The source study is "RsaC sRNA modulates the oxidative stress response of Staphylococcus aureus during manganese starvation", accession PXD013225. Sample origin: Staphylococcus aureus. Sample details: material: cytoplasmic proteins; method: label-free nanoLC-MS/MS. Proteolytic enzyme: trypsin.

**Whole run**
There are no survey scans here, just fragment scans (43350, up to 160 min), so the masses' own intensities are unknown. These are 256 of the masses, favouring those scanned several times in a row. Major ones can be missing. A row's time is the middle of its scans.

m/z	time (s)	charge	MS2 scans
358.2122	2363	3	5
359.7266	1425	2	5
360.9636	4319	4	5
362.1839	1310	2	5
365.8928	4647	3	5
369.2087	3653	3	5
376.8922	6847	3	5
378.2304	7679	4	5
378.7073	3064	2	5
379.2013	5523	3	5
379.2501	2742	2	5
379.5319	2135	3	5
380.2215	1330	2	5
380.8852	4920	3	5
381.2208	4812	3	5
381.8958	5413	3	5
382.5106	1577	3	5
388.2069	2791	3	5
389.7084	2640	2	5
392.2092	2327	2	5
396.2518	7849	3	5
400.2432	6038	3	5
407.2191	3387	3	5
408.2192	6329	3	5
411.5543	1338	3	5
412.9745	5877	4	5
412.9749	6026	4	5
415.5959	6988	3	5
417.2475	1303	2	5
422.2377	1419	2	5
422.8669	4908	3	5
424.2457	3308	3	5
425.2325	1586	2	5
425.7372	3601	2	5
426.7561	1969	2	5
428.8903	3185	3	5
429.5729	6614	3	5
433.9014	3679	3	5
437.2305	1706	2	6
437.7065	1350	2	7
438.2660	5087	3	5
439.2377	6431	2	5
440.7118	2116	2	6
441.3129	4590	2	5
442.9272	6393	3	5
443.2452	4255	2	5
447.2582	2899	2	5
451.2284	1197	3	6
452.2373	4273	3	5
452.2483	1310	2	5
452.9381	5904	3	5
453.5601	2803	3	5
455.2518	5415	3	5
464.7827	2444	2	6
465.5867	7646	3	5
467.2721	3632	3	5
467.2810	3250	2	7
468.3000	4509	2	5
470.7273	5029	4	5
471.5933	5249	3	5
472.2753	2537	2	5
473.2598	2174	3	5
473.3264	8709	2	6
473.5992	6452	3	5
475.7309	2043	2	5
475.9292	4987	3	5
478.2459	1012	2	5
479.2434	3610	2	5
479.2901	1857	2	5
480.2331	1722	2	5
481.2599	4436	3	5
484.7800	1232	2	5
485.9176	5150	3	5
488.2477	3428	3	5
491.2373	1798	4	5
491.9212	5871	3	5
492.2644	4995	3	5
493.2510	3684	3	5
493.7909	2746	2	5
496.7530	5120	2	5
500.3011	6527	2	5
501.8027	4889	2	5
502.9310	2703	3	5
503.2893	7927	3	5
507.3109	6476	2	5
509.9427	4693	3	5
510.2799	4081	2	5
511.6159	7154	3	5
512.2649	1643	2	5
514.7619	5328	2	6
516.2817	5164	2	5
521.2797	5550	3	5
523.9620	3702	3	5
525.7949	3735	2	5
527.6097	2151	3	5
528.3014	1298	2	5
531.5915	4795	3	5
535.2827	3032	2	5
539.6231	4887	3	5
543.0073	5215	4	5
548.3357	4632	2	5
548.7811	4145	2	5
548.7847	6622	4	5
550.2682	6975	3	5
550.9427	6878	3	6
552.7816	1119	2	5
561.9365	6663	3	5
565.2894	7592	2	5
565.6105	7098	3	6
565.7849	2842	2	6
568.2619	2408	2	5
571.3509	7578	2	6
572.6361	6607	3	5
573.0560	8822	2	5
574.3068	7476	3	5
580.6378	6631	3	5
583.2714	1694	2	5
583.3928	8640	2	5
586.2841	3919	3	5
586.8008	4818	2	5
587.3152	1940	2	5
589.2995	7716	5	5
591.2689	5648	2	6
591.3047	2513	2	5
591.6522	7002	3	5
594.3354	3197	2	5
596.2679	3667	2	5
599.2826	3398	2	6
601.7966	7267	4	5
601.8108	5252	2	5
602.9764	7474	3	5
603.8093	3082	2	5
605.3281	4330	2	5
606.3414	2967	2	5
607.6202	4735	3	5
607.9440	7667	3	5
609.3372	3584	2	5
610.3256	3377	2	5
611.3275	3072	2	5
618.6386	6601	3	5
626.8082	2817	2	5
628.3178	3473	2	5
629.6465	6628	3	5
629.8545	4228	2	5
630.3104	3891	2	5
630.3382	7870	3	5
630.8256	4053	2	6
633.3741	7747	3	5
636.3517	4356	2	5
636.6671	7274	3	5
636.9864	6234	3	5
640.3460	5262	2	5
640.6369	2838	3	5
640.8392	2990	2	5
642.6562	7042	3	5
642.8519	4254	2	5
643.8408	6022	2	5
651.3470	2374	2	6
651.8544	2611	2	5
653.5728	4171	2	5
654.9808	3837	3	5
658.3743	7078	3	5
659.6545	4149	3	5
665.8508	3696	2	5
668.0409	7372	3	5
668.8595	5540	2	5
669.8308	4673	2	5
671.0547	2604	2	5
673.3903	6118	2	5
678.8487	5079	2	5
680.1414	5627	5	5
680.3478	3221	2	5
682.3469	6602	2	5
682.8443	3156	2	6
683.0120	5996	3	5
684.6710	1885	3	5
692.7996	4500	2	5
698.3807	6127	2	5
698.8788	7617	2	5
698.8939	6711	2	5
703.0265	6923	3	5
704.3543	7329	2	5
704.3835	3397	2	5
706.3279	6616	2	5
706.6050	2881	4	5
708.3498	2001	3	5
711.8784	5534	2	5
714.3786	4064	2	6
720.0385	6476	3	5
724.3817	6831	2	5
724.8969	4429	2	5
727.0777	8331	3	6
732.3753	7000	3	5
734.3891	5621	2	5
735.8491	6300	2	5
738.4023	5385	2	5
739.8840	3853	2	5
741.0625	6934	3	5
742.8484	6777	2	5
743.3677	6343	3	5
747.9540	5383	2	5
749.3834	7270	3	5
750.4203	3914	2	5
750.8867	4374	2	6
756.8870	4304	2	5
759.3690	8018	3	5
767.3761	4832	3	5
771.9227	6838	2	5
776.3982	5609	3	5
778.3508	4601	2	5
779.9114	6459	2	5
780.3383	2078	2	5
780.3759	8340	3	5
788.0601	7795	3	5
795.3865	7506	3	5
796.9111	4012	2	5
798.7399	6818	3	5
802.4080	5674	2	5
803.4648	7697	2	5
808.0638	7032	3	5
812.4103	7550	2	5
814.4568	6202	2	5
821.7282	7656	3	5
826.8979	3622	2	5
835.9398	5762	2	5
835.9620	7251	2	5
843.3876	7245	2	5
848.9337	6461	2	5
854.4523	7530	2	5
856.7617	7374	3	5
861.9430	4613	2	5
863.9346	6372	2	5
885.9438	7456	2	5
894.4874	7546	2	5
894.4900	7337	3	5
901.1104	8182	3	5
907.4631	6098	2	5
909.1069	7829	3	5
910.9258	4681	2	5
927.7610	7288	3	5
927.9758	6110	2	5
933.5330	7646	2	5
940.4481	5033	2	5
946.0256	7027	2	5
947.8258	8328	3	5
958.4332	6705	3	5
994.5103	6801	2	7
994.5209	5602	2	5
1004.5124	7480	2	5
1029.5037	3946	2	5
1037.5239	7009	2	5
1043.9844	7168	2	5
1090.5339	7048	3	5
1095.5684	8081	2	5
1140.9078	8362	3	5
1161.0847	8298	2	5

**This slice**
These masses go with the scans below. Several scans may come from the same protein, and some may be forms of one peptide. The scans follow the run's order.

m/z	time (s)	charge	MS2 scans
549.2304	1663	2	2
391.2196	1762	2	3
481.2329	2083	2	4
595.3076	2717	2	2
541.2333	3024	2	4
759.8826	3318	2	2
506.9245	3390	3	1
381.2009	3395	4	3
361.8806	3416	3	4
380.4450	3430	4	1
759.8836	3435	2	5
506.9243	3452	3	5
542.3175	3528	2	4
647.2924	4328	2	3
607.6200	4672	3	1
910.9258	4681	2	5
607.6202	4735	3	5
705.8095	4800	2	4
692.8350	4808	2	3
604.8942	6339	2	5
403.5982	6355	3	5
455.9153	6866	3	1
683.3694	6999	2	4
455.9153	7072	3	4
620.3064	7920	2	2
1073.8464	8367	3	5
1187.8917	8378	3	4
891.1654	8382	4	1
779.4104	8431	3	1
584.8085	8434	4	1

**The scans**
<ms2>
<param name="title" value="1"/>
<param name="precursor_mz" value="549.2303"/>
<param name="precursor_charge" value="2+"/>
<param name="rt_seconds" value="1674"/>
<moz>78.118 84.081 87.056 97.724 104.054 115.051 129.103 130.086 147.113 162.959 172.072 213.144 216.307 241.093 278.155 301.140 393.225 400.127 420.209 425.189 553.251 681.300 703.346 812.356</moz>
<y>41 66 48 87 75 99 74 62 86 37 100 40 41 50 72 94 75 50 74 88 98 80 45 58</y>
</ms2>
Assignments: 147.11 = y1 | 278.16 = y2 | 425.19 = y3 | 553.25 = y4 | 681.30 = y5 | 812.36 = y6 | 115.05 = b2 | 172.07 = b3 | 129.10 = y1-H2O | 130.09 = y1-NH3 | 400.13 = b5-NH3 | 87.06 = a2 | 84.08 = imm. K-NH3 | 104.05 = imm. M
Proposed sequence: GGGNMQQM(+15.99)MK
Certainty: 0.70
Other contenders: GGGNMQQMM(+15.99)K (0.25)
The doubt is over which residue is modified.

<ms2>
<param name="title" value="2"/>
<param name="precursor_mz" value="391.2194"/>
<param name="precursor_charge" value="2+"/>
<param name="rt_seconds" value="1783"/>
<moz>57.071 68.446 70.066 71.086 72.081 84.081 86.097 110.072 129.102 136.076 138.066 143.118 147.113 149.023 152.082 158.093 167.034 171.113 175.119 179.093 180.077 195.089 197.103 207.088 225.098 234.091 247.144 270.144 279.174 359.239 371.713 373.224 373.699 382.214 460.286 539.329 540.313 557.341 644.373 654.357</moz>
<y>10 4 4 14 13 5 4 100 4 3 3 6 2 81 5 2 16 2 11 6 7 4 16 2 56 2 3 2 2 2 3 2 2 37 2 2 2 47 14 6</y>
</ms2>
Assignments: 175.12 = y1 | 359.24 = y3 | 460.29 = y4 | 557.34 = y5 | 279.17 = y5++ | 644.37 = y6 | 225.10 = b2 | 158.09 = y1-NH3 | 539.33 = y5-H2O | 540.31 = y5-NH3 | 207.09 = b2-H2O | 197.10 = a2 | 382.21 = precursor-H2O++ | 270.14 = int(PTA) | 70.07 = imm. P | 86.10 = imm. L/I | 110.07 = imm. H
Proposed sequence: HSPTALR
Certainty: 0.99

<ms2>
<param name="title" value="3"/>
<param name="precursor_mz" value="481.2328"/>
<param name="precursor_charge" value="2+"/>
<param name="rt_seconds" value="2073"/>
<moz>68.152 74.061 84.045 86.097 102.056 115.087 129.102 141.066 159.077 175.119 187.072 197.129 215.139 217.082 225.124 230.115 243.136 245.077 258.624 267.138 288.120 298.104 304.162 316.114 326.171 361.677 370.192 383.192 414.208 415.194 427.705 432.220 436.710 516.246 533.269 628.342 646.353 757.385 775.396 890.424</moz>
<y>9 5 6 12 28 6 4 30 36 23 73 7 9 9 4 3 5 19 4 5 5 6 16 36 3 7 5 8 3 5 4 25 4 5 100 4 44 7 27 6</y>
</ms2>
Assignments: 175.12 = y1 | 304.16 = y2 | 432.22 = y3 | 533.27 = y4 | 267.14 = y4++ | 646.35 = y5 | 775.40 = y6 | 890.42 = y7 | 187.07 = b2 | 316.11 = b3 | 414.21 = y3-H2O | 415.19 = y3-NH3 | 516.25 = y4-NH3 | 258.62 = y4-NH3++ | 628.34 = y5-H2O | 757.39 = y6-H2O | 436.71 = y7-H2O++ | 298.10 = b3-H2O | 159.08 = a2 | 288.12 = a3 | 197.13 = int(LT-H2O) | 215.14 = int(LT) | 217.08 = int(DE-CO) | 225.12 = int(EL-H2O) | 230.12 = int(TQ) | 243.14 = int(EL) | 245.08 = int(DE) | 74.06 = imm. T | 84.05 = imm. E-H2O | 86.10 = imm. L/I | 102.06 = imm. E
Proposed sequence: ADELTQER
Certainty: 0.99

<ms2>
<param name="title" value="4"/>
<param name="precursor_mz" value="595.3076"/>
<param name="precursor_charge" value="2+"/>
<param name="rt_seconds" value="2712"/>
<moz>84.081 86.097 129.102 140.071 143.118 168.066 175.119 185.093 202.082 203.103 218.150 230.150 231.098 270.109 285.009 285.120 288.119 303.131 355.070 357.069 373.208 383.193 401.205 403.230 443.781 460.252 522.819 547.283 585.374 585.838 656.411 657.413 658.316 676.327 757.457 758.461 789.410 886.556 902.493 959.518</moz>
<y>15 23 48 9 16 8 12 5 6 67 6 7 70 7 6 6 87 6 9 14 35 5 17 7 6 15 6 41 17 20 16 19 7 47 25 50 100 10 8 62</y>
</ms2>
Assignments: 218.15 = y2 | 403.23 = y4 | 460.25 = y5 | 547.28 = y6 | 676.33 = y7 | 789.41 = y8 | 902.49 = y9 | 959.52 = y10 | 231.10 = b2 | 288.12 = b3 | 401.21 = b4 | 129.10 = y1-H2O | 658.32 = y7-H2O | 270.11 = b3-H2O | 383.19 = b4-H2O | 203.10 = a2 | 373.21 = a4 | 84.08 = imm. K-NH3 | 86.10 = imm. L/I
Proposed sequence: TEGIIESGGQAK
Certainty: 0.99
Another precursor seems to contribute: SGGTKTAPVTIR (2+, m/z 594.34): 175.12 = y1 | 202.08 = b3 | 303.13 = b4 | 585.37 = y5 | 656.41 = y6 | 757.46 = y7

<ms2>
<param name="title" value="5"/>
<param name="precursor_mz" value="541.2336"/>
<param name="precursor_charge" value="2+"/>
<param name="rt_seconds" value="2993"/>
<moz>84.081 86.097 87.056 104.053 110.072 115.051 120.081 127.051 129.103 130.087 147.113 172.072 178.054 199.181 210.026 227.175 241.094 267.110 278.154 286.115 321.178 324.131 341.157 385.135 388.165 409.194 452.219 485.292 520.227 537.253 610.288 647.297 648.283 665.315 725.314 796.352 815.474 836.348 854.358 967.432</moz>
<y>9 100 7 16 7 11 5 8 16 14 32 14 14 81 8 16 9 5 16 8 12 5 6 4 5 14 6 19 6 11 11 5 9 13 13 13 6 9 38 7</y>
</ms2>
Assignments: 147.11 = y1 | 278.15 = y2 | 409.19 = y3 | 537.25 = y4 | 665.32 = y5 | 796.35 = y6 | 115.05 = b2 | 172.07 = b3 | 286.12 = b4 | 129.10 = y1-H2O | 130.09 = y1-NH3 | 520.23 = y4-NH3 | 648.28 = y5-NH3 | 87.06 = a2 | 388.17 = int(MQQ) | 84.08 = imm. K-NH3 | 104.05 = imm. M
Proposed sequence: GGGNMQQMMK
Certainty: 0.99
Another precursor seems to contribute: LIEDGTMSSK (2+, m/z 540.77): 227.18 = b2 | 321.18 = y3 | 452.22 = y4 | 610.29 = y6 | 725.31 = y7 | 854.36 = y8

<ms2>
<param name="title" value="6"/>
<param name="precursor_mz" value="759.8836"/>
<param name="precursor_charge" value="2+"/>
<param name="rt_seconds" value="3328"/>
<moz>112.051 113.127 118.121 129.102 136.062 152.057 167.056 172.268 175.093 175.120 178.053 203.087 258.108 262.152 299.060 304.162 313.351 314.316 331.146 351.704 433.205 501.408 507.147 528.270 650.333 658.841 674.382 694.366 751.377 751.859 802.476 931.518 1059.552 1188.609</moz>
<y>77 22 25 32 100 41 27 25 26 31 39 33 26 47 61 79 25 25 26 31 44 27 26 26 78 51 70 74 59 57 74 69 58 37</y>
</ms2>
Assignments: 175.12 = y1 | 304.16 = y2 | 433.21 = y3 | 674.38 = y5 | 802.48 = y6 | 931.52 = y7 | 1188.61 = y9 | 658.84 = y10++ | 694.37 = y11++ | 203.09 = b2 | 331.15 = b3 | 650.33 = y10-NH3++ | 175.09 = a2 | 751.38 = precursor-NH3++ | 258.11 = int(QE)
Proposed sequence: MAQEQEKLKEER
Certainty: 0.99

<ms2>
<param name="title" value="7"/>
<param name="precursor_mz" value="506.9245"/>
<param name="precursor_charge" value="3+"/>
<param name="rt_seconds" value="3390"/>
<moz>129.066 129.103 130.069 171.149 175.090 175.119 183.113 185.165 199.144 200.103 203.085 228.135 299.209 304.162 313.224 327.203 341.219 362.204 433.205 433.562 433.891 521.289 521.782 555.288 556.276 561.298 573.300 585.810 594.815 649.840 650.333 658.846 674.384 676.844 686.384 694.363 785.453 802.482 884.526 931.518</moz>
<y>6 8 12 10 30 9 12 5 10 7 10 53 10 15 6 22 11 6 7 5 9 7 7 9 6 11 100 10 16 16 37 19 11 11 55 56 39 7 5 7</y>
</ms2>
The same neutral mass as scan 6, at another charge. The peaks in common include that scan's y1, y2, y3, y5, y6, y7, y10++ and y11++.
Assignments: 175.12 = y1 | 304.16 = y2 | 433.21 = y3 | 561.30 = y4 | 674.38 = y5 | 802.48 = y6 | 931.52 = y7 | 594.82 = y9++ | 658.85 = y10++ | 694.36 = y11++ | 203.09 = b2 | 785.45 = y6-NH3 | 521.29 = y8-H2O++ | 521.78 = y8-NH3++ | 585.81 = y9-H2O++ | 649.84 = y10-H2O++ | 650.33 = y10-NH3++ | 175.09 = a2 | 200.10 = int(AQ)
Proposed sequence: MAQEQEKLKEER
Certainty: 0.99

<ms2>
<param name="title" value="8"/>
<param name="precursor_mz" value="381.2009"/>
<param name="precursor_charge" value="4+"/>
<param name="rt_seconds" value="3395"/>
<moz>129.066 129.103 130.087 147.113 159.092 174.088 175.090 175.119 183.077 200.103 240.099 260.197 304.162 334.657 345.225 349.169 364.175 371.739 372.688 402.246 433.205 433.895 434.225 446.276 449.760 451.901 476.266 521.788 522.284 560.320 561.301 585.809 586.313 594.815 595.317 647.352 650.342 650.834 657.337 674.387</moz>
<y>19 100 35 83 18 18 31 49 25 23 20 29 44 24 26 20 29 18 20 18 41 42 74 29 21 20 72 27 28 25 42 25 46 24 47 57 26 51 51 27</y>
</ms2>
Assignments: 175.12 = y1 | 304.16 = y2 | 433.21 = y3 | 561.30 = y4 | 674.39 = y5 | 594.82 = y9++ | 585.81 = y9-H2O++ | 175.09 = a2 | 586.31 = y9-H2O++ 13C | 595.32 = y9++ 13C
Proposed sequence: MAQEQEKLKEER via the M+3 peak
Certainty: 0.90

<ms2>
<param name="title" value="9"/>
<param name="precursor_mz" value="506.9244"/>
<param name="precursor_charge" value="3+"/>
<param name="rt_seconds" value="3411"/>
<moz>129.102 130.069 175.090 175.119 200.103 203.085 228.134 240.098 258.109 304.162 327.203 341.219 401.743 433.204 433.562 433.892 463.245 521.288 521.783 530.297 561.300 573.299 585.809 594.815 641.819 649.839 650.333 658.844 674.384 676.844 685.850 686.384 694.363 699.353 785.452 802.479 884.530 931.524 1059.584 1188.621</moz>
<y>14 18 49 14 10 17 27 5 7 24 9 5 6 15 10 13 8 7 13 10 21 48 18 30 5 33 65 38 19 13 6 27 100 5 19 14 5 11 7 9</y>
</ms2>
Same precursor as scan 7 and at about the same time. The peaks in common include that scan's y3, y4, y5, y6, y7, y9++, y10++ and y11++.
Assignments: 175.12 = y1 | 304.16 = y2 | 433.20 = y3 | 561.30 = y4 | 674.38 = y5 | 802.48 = y6 | 401.74 = y6++ | 931.52 = y7 | 1059.58 = y8 | 530.30 = y8++ | 1188.62 = y9 | 594.82 = y9++ | 658.84 = y10++ | 694.36 = y11++ | 463.25 = y11+++ | 203.09 = b2 | 785.45 = y6-NH3 | 521.29 = y8-H2O++ | 521.78 = y8-NH3++ | 585.81 = y9-H2O++ | 649.84 = y10-H2O++ | 650.33 = y10-NH3++ | 685.85 = y11-NH3++ | 175.09 = a2 | 200.10 = int(AQ) | 240.10 = int(QE-H2O) | 258.11 = int(QE)
Proposed sequence: MAQEQEKLKEER
Certainty: 0.99

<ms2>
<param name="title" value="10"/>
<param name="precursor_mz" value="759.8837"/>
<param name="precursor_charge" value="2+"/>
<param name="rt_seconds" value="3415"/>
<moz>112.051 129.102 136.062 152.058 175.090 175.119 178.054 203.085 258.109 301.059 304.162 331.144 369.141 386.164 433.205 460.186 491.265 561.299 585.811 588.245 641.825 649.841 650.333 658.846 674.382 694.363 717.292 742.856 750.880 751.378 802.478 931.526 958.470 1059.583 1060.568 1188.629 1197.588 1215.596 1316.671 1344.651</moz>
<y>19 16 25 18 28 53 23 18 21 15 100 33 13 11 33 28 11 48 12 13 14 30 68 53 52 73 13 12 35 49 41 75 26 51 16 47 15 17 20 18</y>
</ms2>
Same precursor as scan 6. The peaks in common include that scan's y2, y3, y5, y6, y7, y9, y10++ and y11++.
Assignments: 175.12 = y1 | 304.16 = y2 | 433.21 = y3 | 561.30 = y4 | 674.38 = y5 | 802.48 = y6 | 931.53 = y7 | 1059.58 = y8 | 1188.63 = y9 | 1316.67 = y10 | 658.85 = y10++ | 694.36 = y11++ | 203.09 = b2 | 331.14 = b3 | 460.19 = b4 | 588.25 = b5 | 717.29 = b6 | 958.47 = b8 | 1215.60 = b10 | 1344.65 = b11 | 585.81 = y9-H2O++ | 649.84 = y10-H2O++ | 650.33 = y10-NH3++ | 1197.59 = b10-H2O | 175.09 = a2 | 750.88 = precursor-H2O++ | 751.38 = precursor-NH3++ | 258.11 = int(QE) | 386.16 = int(QEQ)
Proposed sequence: MAQEQEKLKEER
Certainty: 0.99

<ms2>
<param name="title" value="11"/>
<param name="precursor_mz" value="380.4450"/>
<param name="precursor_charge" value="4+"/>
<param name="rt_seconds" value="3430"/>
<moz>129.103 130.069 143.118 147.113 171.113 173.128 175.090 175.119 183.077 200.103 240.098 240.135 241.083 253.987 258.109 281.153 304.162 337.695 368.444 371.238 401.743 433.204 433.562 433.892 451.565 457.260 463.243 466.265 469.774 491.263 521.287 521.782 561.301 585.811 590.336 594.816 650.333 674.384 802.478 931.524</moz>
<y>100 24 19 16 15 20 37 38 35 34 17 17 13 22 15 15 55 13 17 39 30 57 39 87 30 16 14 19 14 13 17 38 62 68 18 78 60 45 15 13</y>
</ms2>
Same neutral mass as scan 9, in a different charge state and at about the same time. Recurring here: that scan's y3, y4, y5, y6, y6++, y7, y9++ and y11+++.
Assignments: 175.12 = y1 | 304.16 = y2 | 433.20 = y3 | 561.30 = y4 | 281.15 = y4++ | 674.38 = y5 | 337.70 = y5++ | 802.48 = y6 | 401.74 = y6++ | 931.52 = y7 | 466.27 = y7++ | 594.82 = y9++ | 463.24 = y11+++ | 457.26 = y7-H2O++ | 521.29 = y8-H2O++ | 521.78 = y8-NH3++ | 585.81 = y9-H2O++ | 650.33 = y10-NH3++ | 175.09 = a2 | 200.10 = int(AQ) | 240.10 = int(QE-H2O) | 258.11 = int(QE)
Proposed sequence: MAQEQEKLKEER
Certainty: 0.99

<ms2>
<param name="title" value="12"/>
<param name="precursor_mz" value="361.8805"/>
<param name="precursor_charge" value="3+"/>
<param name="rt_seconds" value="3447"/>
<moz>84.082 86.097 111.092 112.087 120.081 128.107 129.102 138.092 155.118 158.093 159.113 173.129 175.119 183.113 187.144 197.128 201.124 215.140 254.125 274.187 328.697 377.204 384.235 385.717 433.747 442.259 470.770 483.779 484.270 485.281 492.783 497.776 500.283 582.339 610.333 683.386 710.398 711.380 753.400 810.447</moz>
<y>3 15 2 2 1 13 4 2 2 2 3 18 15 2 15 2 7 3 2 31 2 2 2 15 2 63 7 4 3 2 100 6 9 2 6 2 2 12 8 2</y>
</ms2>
Assignments: 175.12 = y1 | 274.19 = y2 | 500.28 = y4 | 328.70 = y5++ | 385.72 = y6++ | 442.26 = y7++ | 492.78 = y8++ | 201.12 = b2 | 810.45 = b7 | 158.09 = y1-NH3 | 753.40 = y6-NH3 | 377.20 = y6-NH3++ | 433.75 = y7-NH3++ | 483.78 = y8-H2O++ | 484.27 = y8-NH3++ | 183.11 = b2-H2O | 173.13 = a2 | 187.14 = int(TI-CO) | 197.13 = int(TI-H2O) | 215.14 = int(TI) | 384.24 = int(INR) | 485.28 = int(TINR) | 86.10 = imm. L/I | 112.09 = imm. R-NH3
Proposed sequence: VTINRPEVR
Certainty: 0.99

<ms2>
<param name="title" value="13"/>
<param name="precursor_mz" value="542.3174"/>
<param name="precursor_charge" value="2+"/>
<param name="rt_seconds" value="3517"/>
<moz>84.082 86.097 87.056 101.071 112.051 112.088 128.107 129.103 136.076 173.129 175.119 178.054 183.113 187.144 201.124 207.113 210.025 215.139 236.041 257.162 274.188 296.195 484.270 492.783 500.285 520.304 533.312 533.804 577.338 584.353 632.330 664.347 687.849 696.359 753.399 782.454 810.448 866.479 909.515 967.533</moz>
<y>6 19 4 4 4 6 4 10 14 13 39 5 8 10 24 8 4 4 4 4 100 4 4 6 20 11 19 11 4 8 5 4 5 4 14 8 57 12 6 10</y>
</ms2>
Same neutral mass as scan 12, in a different charge state. Recurring here: scan 12's b2, b7, y1, y2, y4 and y8++.
Assignments: 175.12 = y1 | 274.19 = y2 | 500.29 = y4 | 492.78 = y8++ | 201.12 = b2 | 584.35 = b5 | 810.45 = b7 | 909.52 = b8 | 257.16 = y2-NH3 | 753.40 = y6-NH3 | 866.48 = y7-NH3 | 967.53 = y8-NH3 | 484.27 = y8-NH3++ | 183.11 = b2-H2O | 296.20 = b3-H2O | 173.13 = a2 | 782.45 = a7 | 533.31 = precursor-H2O++ | 533.80 = precursor-NH3++ | 187.14 = int(TI-CO) | 215.14 = int(TI) | 86.10 = imm. L/I | 87.06 = imm. N | 112.09 = imm. R-NH3
Proposed sequence: VTINRPEVR
Certainty: 0.99

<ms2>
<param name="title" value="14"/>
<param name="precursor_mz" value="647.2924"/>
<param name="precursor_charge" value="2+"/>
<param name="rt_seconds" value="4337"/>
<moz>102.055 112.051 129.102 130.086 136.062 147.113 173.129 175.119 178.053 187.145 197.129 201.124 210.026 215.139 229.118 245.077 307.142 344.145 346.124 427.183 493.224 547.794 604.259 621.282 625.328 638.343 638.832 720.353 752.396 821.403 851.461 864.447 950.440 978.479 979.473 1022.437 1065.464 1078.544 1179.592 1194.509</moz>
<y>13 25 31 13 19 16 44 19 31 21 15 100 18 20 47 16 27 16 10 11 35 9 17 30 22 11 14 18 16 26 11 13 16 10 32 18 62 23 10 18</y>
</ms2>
Assignments: 147.11 = y1 | 307.14 = y2 | 493.22 = y3 | 621.28 = y4 | 720.35 = y5 | 821.40 = y6 | 950.44 = y7 | 1065.46 = y8 | 1194.51 = y9 | 229.12 = b2 | 344.15 = b3 | 129.10 = y1-H2O | 130.09 = y1-NH3 | 604.26 = y4-NH3 | 201.12 = a2 | 245.08 = int(ED) | 346.12 = int(DET) | 102.06 = imm. E
Proposed sequence: VEDETVQWC(+57.02)K
Certainty: 0.99

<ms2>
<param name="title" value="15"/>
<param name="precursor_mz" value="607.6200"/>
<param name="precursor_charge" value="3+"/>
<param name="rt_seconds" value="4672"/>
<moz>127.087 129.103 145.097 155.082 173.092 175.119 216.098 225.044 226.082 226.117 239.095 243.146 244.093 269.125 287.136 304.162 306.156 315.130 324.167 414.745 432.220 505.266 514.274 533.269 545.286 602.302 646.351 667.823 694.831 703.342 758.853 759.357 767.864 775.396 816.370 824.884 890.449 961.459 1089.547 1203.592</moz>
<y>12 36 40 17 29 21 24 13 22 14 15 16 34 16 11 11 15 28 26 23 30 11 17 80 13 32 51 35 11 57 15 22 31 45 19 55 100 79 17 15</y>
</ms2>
Against scan 3, the neutral mass is about 859.39 Da heavier. The peaks in common include scan 3's y1, y2, y3, y4, y5 and y6.
Assignments: 175.12 = y1 | 304.16 = y2 | 432.22 = y3 | 533.27 = y4 | 646.35 = y5 | 775.40 = y6 | 961.46 = y8 | 1089.55 = y9 | 545.29 = y9++ | 1203.59 = y10 | 602.30 = y10++ | 667.82 = y11++ | 703.34 = y12++ | 767.86 = y13++ | 824.88 = y14++ | 173.09 = b2 | 287.14 = b3 | 759.36 = b14++ | 694.83 = y12-NH3++ | 758.85 = y13-H2O++ | 816.37 = y14-NH3++ | 155.08 = b2-H2O | 269.13 = b3-H2O | 145.10 = a2 | 216.10 = int(TN) | 226.08 = int(NE-H2O) | 243.15 = int(NK) | 244.09 = int(NE) | 315.13 = int(NEA)
Proposed sequence: ATNEAMNKADELTQER
Certainty: 0.99

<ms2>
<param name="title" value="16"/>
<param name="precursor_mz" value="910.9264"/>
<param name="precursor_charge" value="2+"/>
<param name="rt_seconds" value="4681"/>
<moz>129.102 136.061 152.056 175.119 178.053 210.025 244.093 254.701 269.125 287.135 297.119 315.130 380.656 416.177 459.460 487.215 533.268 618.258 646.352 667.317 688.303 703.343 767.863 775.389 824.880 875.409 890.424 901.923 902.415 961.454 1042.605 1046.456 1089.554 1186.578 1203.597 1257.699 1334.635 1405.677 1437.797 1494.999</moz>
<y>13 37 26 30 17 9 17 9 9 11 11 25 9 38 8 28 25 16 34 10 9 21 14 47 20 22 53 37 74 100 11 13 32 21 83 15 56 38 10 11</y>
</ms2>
The same neutral mass as scan 15, in a different charge state and at about the same time. Shared peaks include scan 15's y5, y6, y8, y9, y10, y12++, y13++ and y14++.
Assignments: 175.12 = y1 | 533.27 = y4 | 646.35 = y5 | 775.39 = y6 | 890.42 = y7 | 961.45 = y8 | 1089.55 = y9 | 1203.60 = y10 | 1334.64 = y11 | 1405.68 = y12 | 703.34 = y12++ | 767.86 = y13++ | 824.88 = y14++ | 875.41 = y15++ | 287.14 = b3 | 416.18 = b4 | 487.22 = b5 | 618.26 = b6 | 1046.46 = b10 | 1186.58 = y10-NH3 | 269.13 = b3-H2O | 901.92 = precursor-H2O++ | 902.42 = precursor-NH3++ | 244.09 = int(NE) | 297.12 = int(NEA-H2O) | 315.13 = int(NEA)
Proposed sequence: ATNEAMNKADELTQER
Certainty: 0.99

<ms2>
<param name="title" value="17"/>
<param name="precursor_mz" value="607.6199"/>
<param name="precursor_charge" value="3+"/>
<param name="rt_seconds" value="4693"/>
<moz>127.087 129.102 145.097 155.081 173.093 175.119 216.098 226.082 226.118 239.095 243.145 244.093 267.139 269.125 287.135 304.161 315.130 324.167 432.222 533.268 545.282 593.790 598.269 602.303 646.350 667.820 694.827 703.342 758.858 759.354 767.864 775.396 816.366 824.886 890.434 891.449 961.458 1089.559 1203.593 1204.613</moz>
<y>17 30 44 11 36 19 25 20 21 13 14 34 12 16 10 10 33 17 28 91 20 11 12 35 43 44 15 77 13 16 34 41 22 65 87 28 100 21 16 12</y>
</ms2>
The same precursor as scan 15 and at about the same time. Shared peaks include scan 15's y9, y9++, y10, y10++, y11++, y12++, y13++ and y14++.
Assignments: 175.12 = y1 | 304.16 = y2 | 432.22 = y3 | 533.27 = y4 | 267.14 = y4++ | 646.35 = y5 | 775.40 = y6 | 890.43 = y7 | 961.46 = y8 | 1089.56 = y9 | 545.28 = y9++ | 1203.59 = y10 | 602.30 = y10++ | 667.82 = y11++ | 703.34 = y12++ | 767.86 = y13++ | 824.89 = y14++ | 173.09 = b2 | 287.14 = b3 | 759.35 = b14++ | 593.79 = y10-NH3++ | 694.83 = y12-NH3++ | 758.86 = y13-H2O++ | 816.37 = y14-NH3++ | 155.08 = b2-H2O | 269.13 = b3-H2O | 145.10 = a2 | 216.10 = int(TN) | 226.08 = int(NE-H2O) | 243.15 = int(NK) | 244.09 = int(NE) | 315.13 = int(NEA)
Proposed sequence: ATNEAMNKADELTQER
Certainty: 0.99

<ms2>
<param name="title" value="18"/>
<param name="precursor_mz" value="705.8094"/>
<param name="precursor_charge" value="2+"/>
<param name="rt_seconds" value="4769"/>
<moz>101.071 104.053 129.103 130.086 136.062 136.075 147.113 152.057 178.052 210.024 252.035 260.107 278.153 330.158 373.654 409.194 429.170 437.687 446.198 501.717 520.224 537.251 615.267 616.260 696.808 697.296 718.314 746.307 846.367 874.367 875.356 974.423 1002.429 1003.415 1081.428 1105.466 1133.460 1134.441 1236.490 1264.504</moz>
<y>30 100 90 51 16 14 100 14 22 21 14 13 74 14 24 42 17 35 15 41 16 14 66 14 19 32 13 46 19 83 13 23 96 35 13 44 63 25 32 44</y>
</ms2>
Compared with scan 5, the neutral mass is about 329.15 Da heavier. Recurring here: scan 5's y1, y2, y3 and y4. Shifted by that mass: that scan's b4 to 615.27 (b6 here).
Assignments: 147.11 = y1 | 278.15 = y2 | 409.19 = y3 | 537.25 = y4 | 330.16 = b2 | 615.27 = b6 | 746.31 = b7 | 373.65 = b7++ | 874.37 = b8 | 437.69 = b8++ | 1002.43 = b9 | 501.72 = b9++ | 1133.46 = b10 | 1264.50 = b11 | 129.10 = y1-H2O | 130.09 = y1-NH3 | 520.22 = y4-NH3 | 429.17 = b8-NH3++ | 718.31 = a7 | 846.37 = a8 | 974.42 = a9 | 1105.47 = a10 | 696.81 = precursor-H2O++ | 697.30 = precursor-NH3++ | 260.11 = int(MQ) | 101.07 = imm. Q | 104.05 = imm. M
Proposed sequence: (+42.01)-MRGGGNMQQMMK
Certainty: 0.99

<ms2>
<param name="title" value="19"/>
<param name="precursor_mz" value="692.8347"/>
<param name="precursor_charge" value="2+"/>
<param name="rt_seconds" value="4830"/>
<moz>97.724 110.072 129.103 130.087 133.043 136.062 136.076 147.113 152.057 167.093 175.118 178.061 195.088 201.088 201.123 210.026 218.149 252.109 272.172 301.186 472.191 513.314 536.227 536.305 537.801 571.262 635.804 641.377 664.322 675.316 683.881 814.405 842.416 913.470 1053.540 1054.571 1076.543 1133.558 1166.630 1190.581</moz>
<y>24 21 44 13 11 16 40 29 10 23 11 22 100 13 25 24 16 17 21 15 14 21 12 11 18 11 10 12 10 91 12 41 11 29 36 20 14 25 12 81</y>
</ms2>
Assignments: 175.12 = y1 | 272.17 = y2 | 513.31 = y4 | 814.41 = y7 | 913.47 = y8 | 1076.54 = y9 | 1133.56 = y10 | 1190.58 = y11 | 664.32 = y12++ | 195.09 = b2 | 252.11 = b3 | 472.19 = b5 | 571.26 = b6 | 167.09 = a2 | 110.07 = imm. H | 136.08 = imm. Y
Proposed sequence: GHGGYVGEDQIPR
Certainty: 0.99

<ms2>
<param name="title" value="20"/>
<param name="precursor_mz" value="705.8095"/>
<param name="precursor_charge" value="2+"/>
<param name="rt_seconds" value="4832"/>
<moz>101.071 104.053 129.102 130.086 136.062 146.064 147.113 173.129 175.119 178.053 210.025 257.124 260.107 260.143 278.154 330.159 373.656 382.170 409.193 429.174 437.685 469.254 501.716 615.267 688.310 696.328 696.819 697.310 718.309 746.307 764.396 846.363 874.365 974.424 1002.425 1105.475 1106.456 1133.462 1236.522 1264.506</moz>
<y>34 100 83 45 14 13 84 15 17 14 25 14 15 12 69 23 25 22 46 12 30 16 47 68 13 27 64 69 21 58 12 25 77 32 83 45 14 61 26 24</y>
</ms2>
Same precursor as scan 18. Shared peaks include that scan's b8++, b9, b9++, b10, b11, y1, y2 and y3.
Assignments: 147.11 = y1 | 278.15 = y2 | 409.19 = y3 | 330.16 = b2 | 615.27 = b6 | 746.31 = b7 | 373.66 = b7++ | 874.37 = b8 | 437.69 = b8++ | 1002.43 = b9 | 501.72 = b9++ | 1133.46 = b10 | 1264.51 = b11 | 129.10 = y1-H2O | 130.09 = y1-NH3 | 260.14 = y2-H2O | 429.17 = b8-NH3++ | 146.06 = a1 | 718.31 = a7 | 974.42 = a9 | 1105.48 = a10 | 257.12 = int(QQ) | 260.11 = int(MQ) | 101.07 = imm. Q | 104.05 = imm. M
Proposed sequence: (+42.01)-MRGGGNMQQMMK
Certainty: 0.99

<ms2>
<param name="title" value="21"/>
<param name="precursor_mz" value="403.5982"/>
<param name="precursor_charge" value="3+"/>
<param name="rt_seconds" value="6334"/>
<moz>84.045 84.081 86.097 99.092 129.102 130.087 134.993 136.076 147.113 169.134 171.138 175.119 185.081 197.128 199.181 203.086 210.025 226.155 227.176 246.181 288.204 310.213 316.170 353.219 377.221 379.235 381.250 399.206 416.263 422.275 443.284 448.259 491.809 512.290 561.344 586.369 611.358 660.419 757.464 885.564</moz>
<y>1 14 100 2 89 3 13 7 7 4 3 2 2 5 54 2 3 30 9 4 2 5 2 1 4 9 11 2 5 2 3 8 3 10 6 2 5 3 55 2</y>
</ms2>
Assignments: 147.11 = y1 | 246.18 = y2 | 377.22 = y3 | 448.26 = y4 | 561.34 = y5 | 757.46 = y7 | 379.24 = y7++ | 885.56 = y8 | 443.28 = y8++ | 491.81 = y9++ | 227.18 = b2 | 129.10 = y1-H2O | 130.09 = y1-NH3 | 199.18 = a2 | 169.13 = int(PV-CO) | 197.13 = int(PV) | 203.09 = int(AM) | 226.16 = int(PK) | 310.21 = int(PVI) | 316.17 = int(IAM) | 381.25 = int(PVIA) | 422.28 = int(PKPV) | 512.29 = int(PVIAM) | 611.36 = int(PVIAMV) | 84.08 = imm. K-NH3 | 86.10 = imm. L/I
Proposed sequence: IIPKPVIAMVK
Certainty: 0.99

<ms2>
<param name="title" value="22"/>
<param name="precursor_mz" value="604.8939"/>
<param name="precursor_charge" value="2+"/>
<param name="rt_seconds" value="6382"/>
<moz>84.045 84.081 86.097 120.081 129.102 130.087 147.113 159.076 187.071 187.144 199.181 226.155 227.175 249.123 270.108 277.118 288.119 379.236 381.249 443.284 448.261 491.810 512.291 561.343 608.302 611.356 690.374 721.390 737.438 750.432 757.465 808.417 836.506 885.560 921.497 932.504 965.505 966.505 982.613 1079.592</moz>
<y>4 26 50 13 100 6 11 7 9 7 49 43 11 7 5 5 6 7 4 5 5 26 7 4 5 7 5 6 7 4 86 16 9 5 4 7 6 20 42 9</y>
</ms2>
Same neutral mass as scan 21, in a different charge state. Recurring here: scan 21's y1, y4, y5, y7, y7++, y8, y8++ and y9++.
Assignments: 147.11 = y1 | 448.26 = y4 | 561.34 = y5 | 757.47 = y7 | 379.24 = y7++ | 885.56 = y8 | 443.28 = y8++ | 982.61 = y9 | 491.81 = y9++ | 227.18 = b2 | 129.10 = y1-H2O | 130.09 = y1-NH3 | 199.18 = a2 | 226.16 = int(PK) | 381.25 = int(PVIA) | 512.29 = int(PVIAM) | 611.36 = int(PVIAMV) | 84.08 = imm. K-NH3 | 86.10 = imm. L/I
Proposed sequence: IIPKPVIAMVK
Certainty: 0.99
Another precursor seems to contribute: GETLSIQDFAK (2+, m/z 604.81): 187.07 = b2 | 288.12 = b3 | 608.30 = y5 | 721.39 = y6 | 808.42 = y7

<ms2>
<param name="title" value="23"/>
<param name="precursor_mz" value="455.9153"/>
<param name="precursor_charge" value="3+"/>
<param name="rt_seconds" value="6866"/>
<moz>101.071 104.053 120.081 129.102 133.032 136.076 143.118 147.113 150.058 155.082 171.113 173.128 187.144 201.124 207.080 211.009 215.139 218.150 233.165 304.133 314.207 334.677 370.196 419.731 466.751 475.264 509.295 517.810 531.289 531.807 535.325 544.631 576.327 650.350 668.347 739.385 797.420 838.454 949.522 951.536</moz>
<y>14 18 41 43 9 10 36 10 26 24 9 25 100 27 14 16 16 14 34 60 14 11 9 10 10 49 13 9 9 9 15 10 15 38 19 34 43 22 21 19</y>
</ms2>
Assignments: 150.06 = y1 | 207.08 = y2 | 304.13 = y3 | 171.11 = b2 | 949.52 = b9 | 475.26 = b9++ | 531.81 = b10++ | 466.75 = b9-NH3++ | 143.12 = a2 | 101.07 = imm. Q | 104.05 = imm. M
Proposed sequence: LGKHTQGLNIPGM
Certainty: 0.90

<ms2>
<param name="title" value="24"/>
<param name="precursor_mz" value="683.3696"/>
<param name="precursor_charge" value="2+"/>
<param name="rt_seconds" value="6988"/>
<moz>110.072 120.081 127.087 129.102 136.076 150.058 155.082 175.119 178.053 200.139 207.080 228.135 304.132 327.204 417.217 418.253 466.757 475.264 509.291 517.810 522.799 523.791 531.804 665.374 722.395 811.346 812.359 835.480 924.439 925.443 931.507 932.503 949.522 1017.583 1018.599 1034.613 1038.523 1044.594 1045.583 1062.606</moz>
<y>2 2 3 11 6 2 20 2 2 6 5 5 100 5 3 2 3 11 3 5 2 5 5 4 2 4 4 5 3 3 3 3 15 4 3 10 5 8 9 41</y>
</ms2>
Same neutral mass as scan 23, in a different charge state, but 2 min later. Recurring here: that scan's b9, b9++, b10++, y1, y2 and y3.
Assignments: 150.06 = y1 | 207.08 = y2 | 304.13 = y3 | 417.22 = y4 | 665.37 = b6 | 722.40 = b7 | 835.48 = b8 | 949.52 = b9 | 475.26 = b9++ | 1062.61 = b10 | 531.80 = b10++ | 418.25 = b4-H2O | 931.51 = b9-H2O | 932.50 = b9-NH3 | 1044.59 = b10-H2O | 1045.58 = b10-NH3 | 522.80 = b10-H2O++ | 1034.61 = a10 | 127.09 = int(PG-CO) | 155.08 = int(PG) | 200.14 = int(LN-CO) | 228.14 = int(LN) | 110.07 = imm. H
Proposed sequence: LGKHTQGLNIPGM
Certainty: 0.99

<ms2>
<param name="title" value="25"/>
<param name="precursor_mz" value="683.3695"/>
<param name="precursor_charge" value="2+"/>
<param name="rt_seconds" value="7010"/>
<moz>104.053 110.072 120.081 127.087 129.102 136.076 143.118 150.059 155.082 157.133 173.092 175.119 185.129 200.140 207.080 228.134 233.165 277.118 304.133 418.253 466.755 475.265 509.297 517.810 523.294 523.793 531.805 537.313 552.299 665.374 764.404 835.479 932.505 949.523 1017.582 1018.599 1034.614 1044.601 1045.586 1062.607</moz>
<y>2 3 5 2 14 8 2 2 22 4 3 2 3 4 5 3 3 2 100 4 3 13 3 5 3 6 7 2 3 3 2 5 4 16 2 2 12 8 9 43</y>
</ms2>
Same precursor as scan 24 and at about the same time. The peaks in common include scan 24's b8, b9, b9++, b10, b10++, y1, y2 and y3.
Assignments: 150.06 = y1 | 207.08 = y2 | 304.13 = y3 | 537.31 = b5 | 665.37 = b6 | 835.48 = b8 | 949.52 = b9 | 475.27 = b9++ | 1062.61 = b10 | 531.81 = b10++ | 418.25 = b4-H2O | 466.76 = b9-NH3++ | 1044.60 = b10-H2O | 1045.59 = b10-NH3 | 523.29 = b10-NH3++ | 143.12 = a2 | 1034.61 = a10 | 127.09 = int(PG-CO) | 155.08 = int(PG) | 200.14 = int(LN-CO) | 228.13 = int(LN) | 104.05 = imm. M | 110.07 = imm. H
Proposed sequence: LGKHTQGLNIPGM
Certainty: 0.99

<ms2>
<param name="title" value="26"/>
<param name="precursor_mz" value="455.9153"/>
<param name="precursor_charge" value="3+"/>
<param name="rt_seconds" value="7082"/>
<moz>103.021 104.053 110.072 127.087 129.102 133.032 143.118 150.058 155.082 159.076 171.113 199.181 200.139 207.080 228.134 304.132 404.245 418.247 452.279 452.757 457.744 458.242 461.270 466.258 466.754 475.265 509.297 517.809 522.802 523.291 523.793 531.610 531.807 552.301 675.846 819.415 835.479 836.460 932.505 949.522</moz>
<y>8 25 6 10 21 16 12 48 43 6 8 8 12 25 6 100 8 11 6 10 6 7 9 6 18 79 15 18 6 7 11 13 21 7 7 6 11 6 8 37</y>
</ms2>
The same precursor as scan 23, but 4 min later. The peaks in common include scan 23's b2, b9, b9++, b10++, y1, y2 and y3.
Assignments: 150.06 = y1 | 207.08 = y2 | 304.13 = y3 | 171.11 = b2 | 835.48 = b8 | 418.25 = b8++ | 949.52 = b9 | 475.27 = b9++ | 531.81 = b10++ | 466.26 = b9-H2O++ | 466.75 = b9-NH3++ | 522.80 = b10-H2O++ | 523.29 = b10-NH3++ | 143.12 = a2 | 127.09 = int(PG-CO) | 155.08 = int(PG) | 200.14 = int(LN-CO) | 228.13 = int(LN) | 104.05 = imm. M | 110.07 = imm. H
Proposed sequence: LGKHTQGLNIPGM
Certainty: 0.99

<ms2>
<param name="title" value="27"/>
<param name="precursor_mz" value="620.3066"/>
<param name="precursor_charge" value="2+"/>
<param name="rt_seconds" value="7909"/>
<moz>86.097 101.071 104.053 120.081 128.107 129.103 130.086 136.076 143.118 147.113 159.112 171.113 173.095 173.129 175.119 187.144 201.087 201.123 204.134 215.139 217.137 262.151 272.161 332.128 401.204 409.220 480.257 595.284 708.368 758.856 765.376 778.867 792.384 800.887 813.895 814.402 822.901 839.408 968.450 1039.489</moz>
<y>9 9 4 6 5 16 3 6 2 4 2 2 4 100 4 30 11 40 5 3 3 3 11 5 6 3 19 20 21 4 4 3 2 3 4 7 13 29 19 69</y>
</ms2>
Assignments: 175.12 = y1 | 262.15 = y2 | 409.22 = y3 | 480.26 = y4 | 595.28 = y5 | 708.37 = y6 | 839.41 = y7 | 968.45 = y8 | 1039.49 = y9 | 201.12 = b2 | 272.16 = b3 | 401.20 = b4 | 173.13 = a2 | 143.12 = int(VA-CO) | 171.11 = int(VA) | 201.09 = int(AE) | 332.13 = int(AEM) | 86.10 = imm. L/I | 104.05 = imm. M | 120.08 = imm. F
Proposed sequence: TVAEMIDAFSR
Certainty: 0.99

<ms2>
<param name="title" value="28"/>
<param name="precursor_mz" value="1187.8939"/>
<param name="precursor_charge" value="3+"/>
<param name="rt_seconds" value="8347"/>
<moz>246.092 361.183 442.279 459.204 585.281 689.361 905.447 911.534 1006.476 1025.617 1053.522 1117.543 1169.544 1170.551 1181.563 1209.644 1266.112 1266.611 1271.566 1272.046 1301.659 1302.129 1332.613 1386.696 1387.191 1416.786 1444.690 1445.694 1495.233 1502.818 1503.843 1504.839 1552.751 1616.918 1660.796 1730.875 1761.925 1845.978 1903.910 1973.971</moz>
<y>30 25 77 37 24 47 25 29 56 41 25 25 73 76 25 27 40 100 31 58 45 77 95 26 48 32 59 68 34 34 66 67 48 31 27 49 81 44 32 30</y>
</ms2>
Assignments: 361.18 = y3 | 689.36 = y6 | 905.45 = y8 | 1006.48 = y9 | 1169.54 = y10 | 585.28 = y10++ | 1332.61 = y11 | 1445.69 = y12 | 1730.88 = y15 | 1973.97 = y18 | 1266.11 = y23++ | 1386.70 = y26++ | 459.20 = b5 | 1170.55 = y10 13C | 1266.61 = y23++ 13C | 1387.19 = y26++ 13C
Proposed sequence: AAMNADTDGLAGLQQMAGDATLLYYTTDEAKEGR
Certainty: 0.90

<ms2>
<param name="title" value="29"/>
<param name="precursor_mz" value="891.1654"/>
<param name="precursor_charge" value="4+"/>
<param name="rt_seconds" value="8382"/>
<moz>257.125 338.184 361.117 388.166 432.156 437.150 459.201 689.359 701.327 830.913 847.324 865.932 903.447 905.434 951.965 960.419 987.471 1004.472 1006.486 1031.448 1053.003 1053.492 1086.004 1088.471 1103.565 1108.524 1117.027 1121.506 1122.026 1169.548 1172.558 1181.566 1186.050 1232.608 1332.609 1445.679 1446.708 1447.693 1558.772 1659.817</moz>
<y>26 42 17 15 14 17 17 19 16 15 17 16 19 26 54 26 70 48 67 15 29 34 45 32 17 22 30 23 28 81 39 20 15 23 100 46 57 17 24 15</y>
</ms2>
The same neutral mass as scan 28, in a different charge state. Shared peaks include that scan's b5, y6, y8, y9, y10, y11 and y12.
Assignments: 689.36 = y6 | 905.43 = y8 | 1006.49 = y9 | 1169.55 = y10 | 1332.61 = y11 | 1445.68 = y12 | 1558.77 = y13 | 1659.82 = y14 | 865.93 = y15++ | 951.97 = y17++ | 987.47 = y18++ | 1053.00 = y19++ | 1117.03 = y20++ | 388.17 = b4 | 459.20 = b5 | 847.32 = b9 | 960.42 = b10 | 1031.45 = b11 | 1088.47 = b12 | 1108.52 = y20-NH3++ | 1172.56 = y21-NH3++ | 257.13 = int(QQ) | 432.16 = int(MNAD)
Proposed sequence: AAMNADTDGLAGLQQMAGDATLLYYTTDEAKEGR
Certainty: 0.99

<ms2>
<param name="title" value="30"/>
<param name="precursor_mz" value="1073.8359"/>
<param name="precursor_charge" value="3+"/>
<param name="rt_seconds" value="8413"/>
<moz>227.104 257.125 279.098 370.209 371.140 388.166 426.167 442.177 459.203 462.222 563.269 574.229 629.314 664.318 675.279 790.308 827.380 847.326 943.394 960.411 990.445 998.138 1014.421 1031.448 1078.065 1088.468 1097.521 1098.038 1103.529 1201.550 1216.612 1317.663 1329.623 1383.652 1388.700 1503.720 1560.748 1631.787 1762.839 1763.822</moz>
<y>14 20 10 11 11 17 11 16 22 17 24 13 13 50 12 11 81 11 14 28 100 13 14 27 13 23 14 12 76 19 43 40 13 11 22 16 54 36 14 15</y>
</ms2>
Relative to scan 29, the neutral mass is about 342.15 Da lighter. The peaks in common include scan 29's b4, b5, b9, b10, b11 and b12. Moved by the same mass: that scan's y11 to 990.45 (y8 here), y12 to 1103.53 (y9 here), y13 to 1216.61 (y10 here), y14 to 1317.66 (y11 here).
Assignments: 462.22 = y4 | 563.27 = y5 | 664.32 = y6 | 827.38 = y7 | 990.45 = y8 | 1103.53 = y9 | 1216.61 = y10 | 1317.66 = y11 | 1388.70 = y12 | 1503.72 = y13 | 1560.75 = y14 | 1631.79 = y15 | 1762.84 = y16 | 388.17 = b4 | 459.20 = b5 | 574.23 = b6 | 675.28 = b7 | 790.31 = b8 | 847.33 = b9 | 960.41 = b10 | 1031.45 = b11 | 1088.47 = b12 | 1201.55 = b13 | 1329.62 = b14 | 371.14 = b4-NH3 | 442.18 = b5-NH3 | 1014.42 = b11-NH3 | 257.13 = int(QQ) | 370.21 = int(LQQ)
Proposed sequence: AAMNADTDGLAGLQQMAGDATLLYYTTDEAK
Certainty: 0.99

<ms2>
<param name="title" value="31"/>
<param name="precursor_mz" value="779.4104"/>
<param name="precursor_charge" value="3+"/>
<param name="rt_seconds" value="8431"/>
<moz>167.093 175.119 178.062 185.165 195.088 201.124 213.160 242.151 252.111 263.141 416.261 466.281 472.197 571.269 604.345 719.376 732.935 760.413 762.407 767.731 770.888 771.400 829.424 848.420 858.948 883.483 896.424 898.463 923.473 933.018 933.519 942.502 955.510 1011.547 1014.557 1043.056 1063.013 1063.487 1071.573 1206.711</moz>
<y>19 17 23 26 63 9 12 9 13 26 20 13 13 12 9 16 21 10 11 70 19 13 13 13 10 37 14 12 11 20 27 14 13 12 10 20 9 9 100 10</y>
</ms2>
Compared with scan 19, this peptide measures about 951.55 Da heavier. Recurring here: scan 19's b2, b3, b5, b6 and y1.
Assignments: 175.12 = y1 | 416.26 = y3 | 732.94 = y12++ | 883.48 = y15++ | 933.02 = y16++ | 1014.56 = y17++ | 1043.06 = y18++ | 1071.57 = y19++ | 195.09 = b2 | 252.11 = b3 | 472.20 = b5 | 571.27 = b6 | 1206.71 = y10-NH3 | 167.09 = a2 | 185.17 = int(VL-CO) | 213.16 = int(VL) | 242.15 = int(QI) | 263.14 = int(YV) | 933.52 = y16++ 13C
Proposed sequence: GHGGYVGEDQIPRLNVLDLQR
Certainty: 0.90

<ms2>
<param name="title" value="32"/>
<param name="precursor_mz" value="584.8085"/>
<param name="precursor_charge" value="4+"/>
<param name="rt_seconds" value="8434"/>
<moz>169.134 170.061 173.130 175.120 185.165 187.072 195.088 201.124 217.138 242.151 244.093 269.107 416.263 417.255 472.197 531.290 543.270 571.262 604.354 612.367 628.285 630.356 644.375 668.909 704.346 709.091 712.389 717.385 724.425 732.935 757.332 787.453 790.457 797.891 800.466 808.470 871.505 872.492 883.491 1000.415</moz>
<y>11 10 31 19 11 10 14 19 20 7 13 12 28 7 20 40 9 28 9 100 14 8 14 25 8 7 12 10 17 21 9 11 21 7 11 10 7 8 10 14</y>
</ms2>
The same neutral mass as scan 31, in a different charge state and at about the same time. The peaks in common include that scan's b2, b5, b6, y1, y3, y12++ and y15++.
Assignments: 175.12 = y1 | 416.26 = y3 | 531.29 = y4 | 644.38 = y5 | 612.37 = y10++ | 668.91 = y11++ | 732.94 = y12++ | 790.46 = y13++ | 883.49 = y15++ | 195.09 = b2 | 472.20 = b5 | 571.26 = b6 | 628.29 = b7 | 757.33 = b8 | 1000.42 = b10 | 724.43 = y12-NH3++ | 543.27 = a6 | 187.07 = int(GE) | 242.15 = int(QI) | 244.09 = int(DQ)
Proposed sequence: GHGGYVGEDQIPRLNVLDLQR
Certainty: 0.99

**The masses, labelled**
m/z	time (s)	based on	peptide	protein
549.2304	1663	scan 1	GGGNMQQM(+15.99)MK (site uncertain)	SAV0479
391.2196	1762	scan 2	HSPTALR	menB
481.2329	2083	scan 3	ADELTQER	SAV0479
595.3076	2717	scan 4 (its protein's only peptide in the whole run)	TEGIIESGGQAK	yaaA (rests on one peptide)
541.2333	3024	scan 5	GGGNMQQMMK	SAV0479
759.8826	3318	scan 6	MAQEQEKLKEER	SAV0479
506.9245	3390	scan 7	MAQEQEKLKEER	SAV0479
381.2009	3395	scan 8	MAQEQEKLKEER via the M+3 peak	SAV0479
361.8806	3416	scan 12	VTINRPEVR	menB
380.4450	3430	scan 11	MAQEQEKLKEER	SAV0479
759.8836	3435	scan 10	MAQEQEKLKEER	SAV0479
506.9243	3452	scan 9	MAQEQEKLKEER	SAV0479
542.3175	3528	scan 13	VTINRPEVR	menB
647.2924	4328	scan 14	VEDETVQWC(+57.02)K	menB
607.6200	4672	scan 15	ATNEAMNKADELTQER	SAV0479
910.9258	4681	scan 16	ATNEAMNKADELTQER	SAV0479
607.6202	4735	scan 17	ATNEAMNKADELTQER	SAV0479
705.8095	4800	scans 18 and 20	(+42.01)-MRGGGNMQQMMK	SAV0479
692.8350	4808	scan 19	GHGGYVGEDQIPR	menB
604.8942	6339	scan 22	IIPKPVIAMVK	menB
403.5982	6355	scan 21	IIPKPVIAMVK	menB
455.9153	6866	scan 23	LGKHTQGLNIPGM	SAV0479
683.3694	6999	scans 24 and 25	LGKHTQGLNIPGM	SAV0479
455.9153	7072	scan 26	LGKHTQGLNIPGM	SAV0479
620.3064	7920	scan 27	TVAEMIDAFSR	menB
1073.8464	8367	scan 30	AAMNADTDGLAGLQQMAGDATLLYYTTDEAK	menB
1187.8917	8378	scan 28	AAMNADTDGLAGLQQMAGDATLLYYTTDEAKEGR	menB
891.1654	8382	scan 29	AAMNADTDGLAGLQQMAGDATLLYYTTDEAKEGR	menB
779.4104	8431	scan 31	GHGGYVGEDQIPRLNVLDLQR	menB
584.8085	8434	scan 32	GHGGYVGEDQIPRLNVLDLQR	menB

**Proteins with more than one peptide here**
- Scans 1, 3, 5, 6, 7, 8, 9, 10, 11, 15, 16, 17, 18, 20, 23, 24, 25 and 26: 6 peptides of Nucleoid-associated protein SAV0479 (SAV0479, P67262). These scans cover residues 1-12, 21-32 and 77-105 of its 105 residues.
- Scans 2, 12, 13, 14, 19, 21, 22, 27, 28, 29, 30, 31 and 32: 9 peptides of 1,4-dihydroxy-2-naphthoyl-CoA synthase (menB, Q99V48). These scans cover residues 26-34, 41-51, 81-101, 105-115, 198-207, 212-218 and 222-255 of its 273 residues.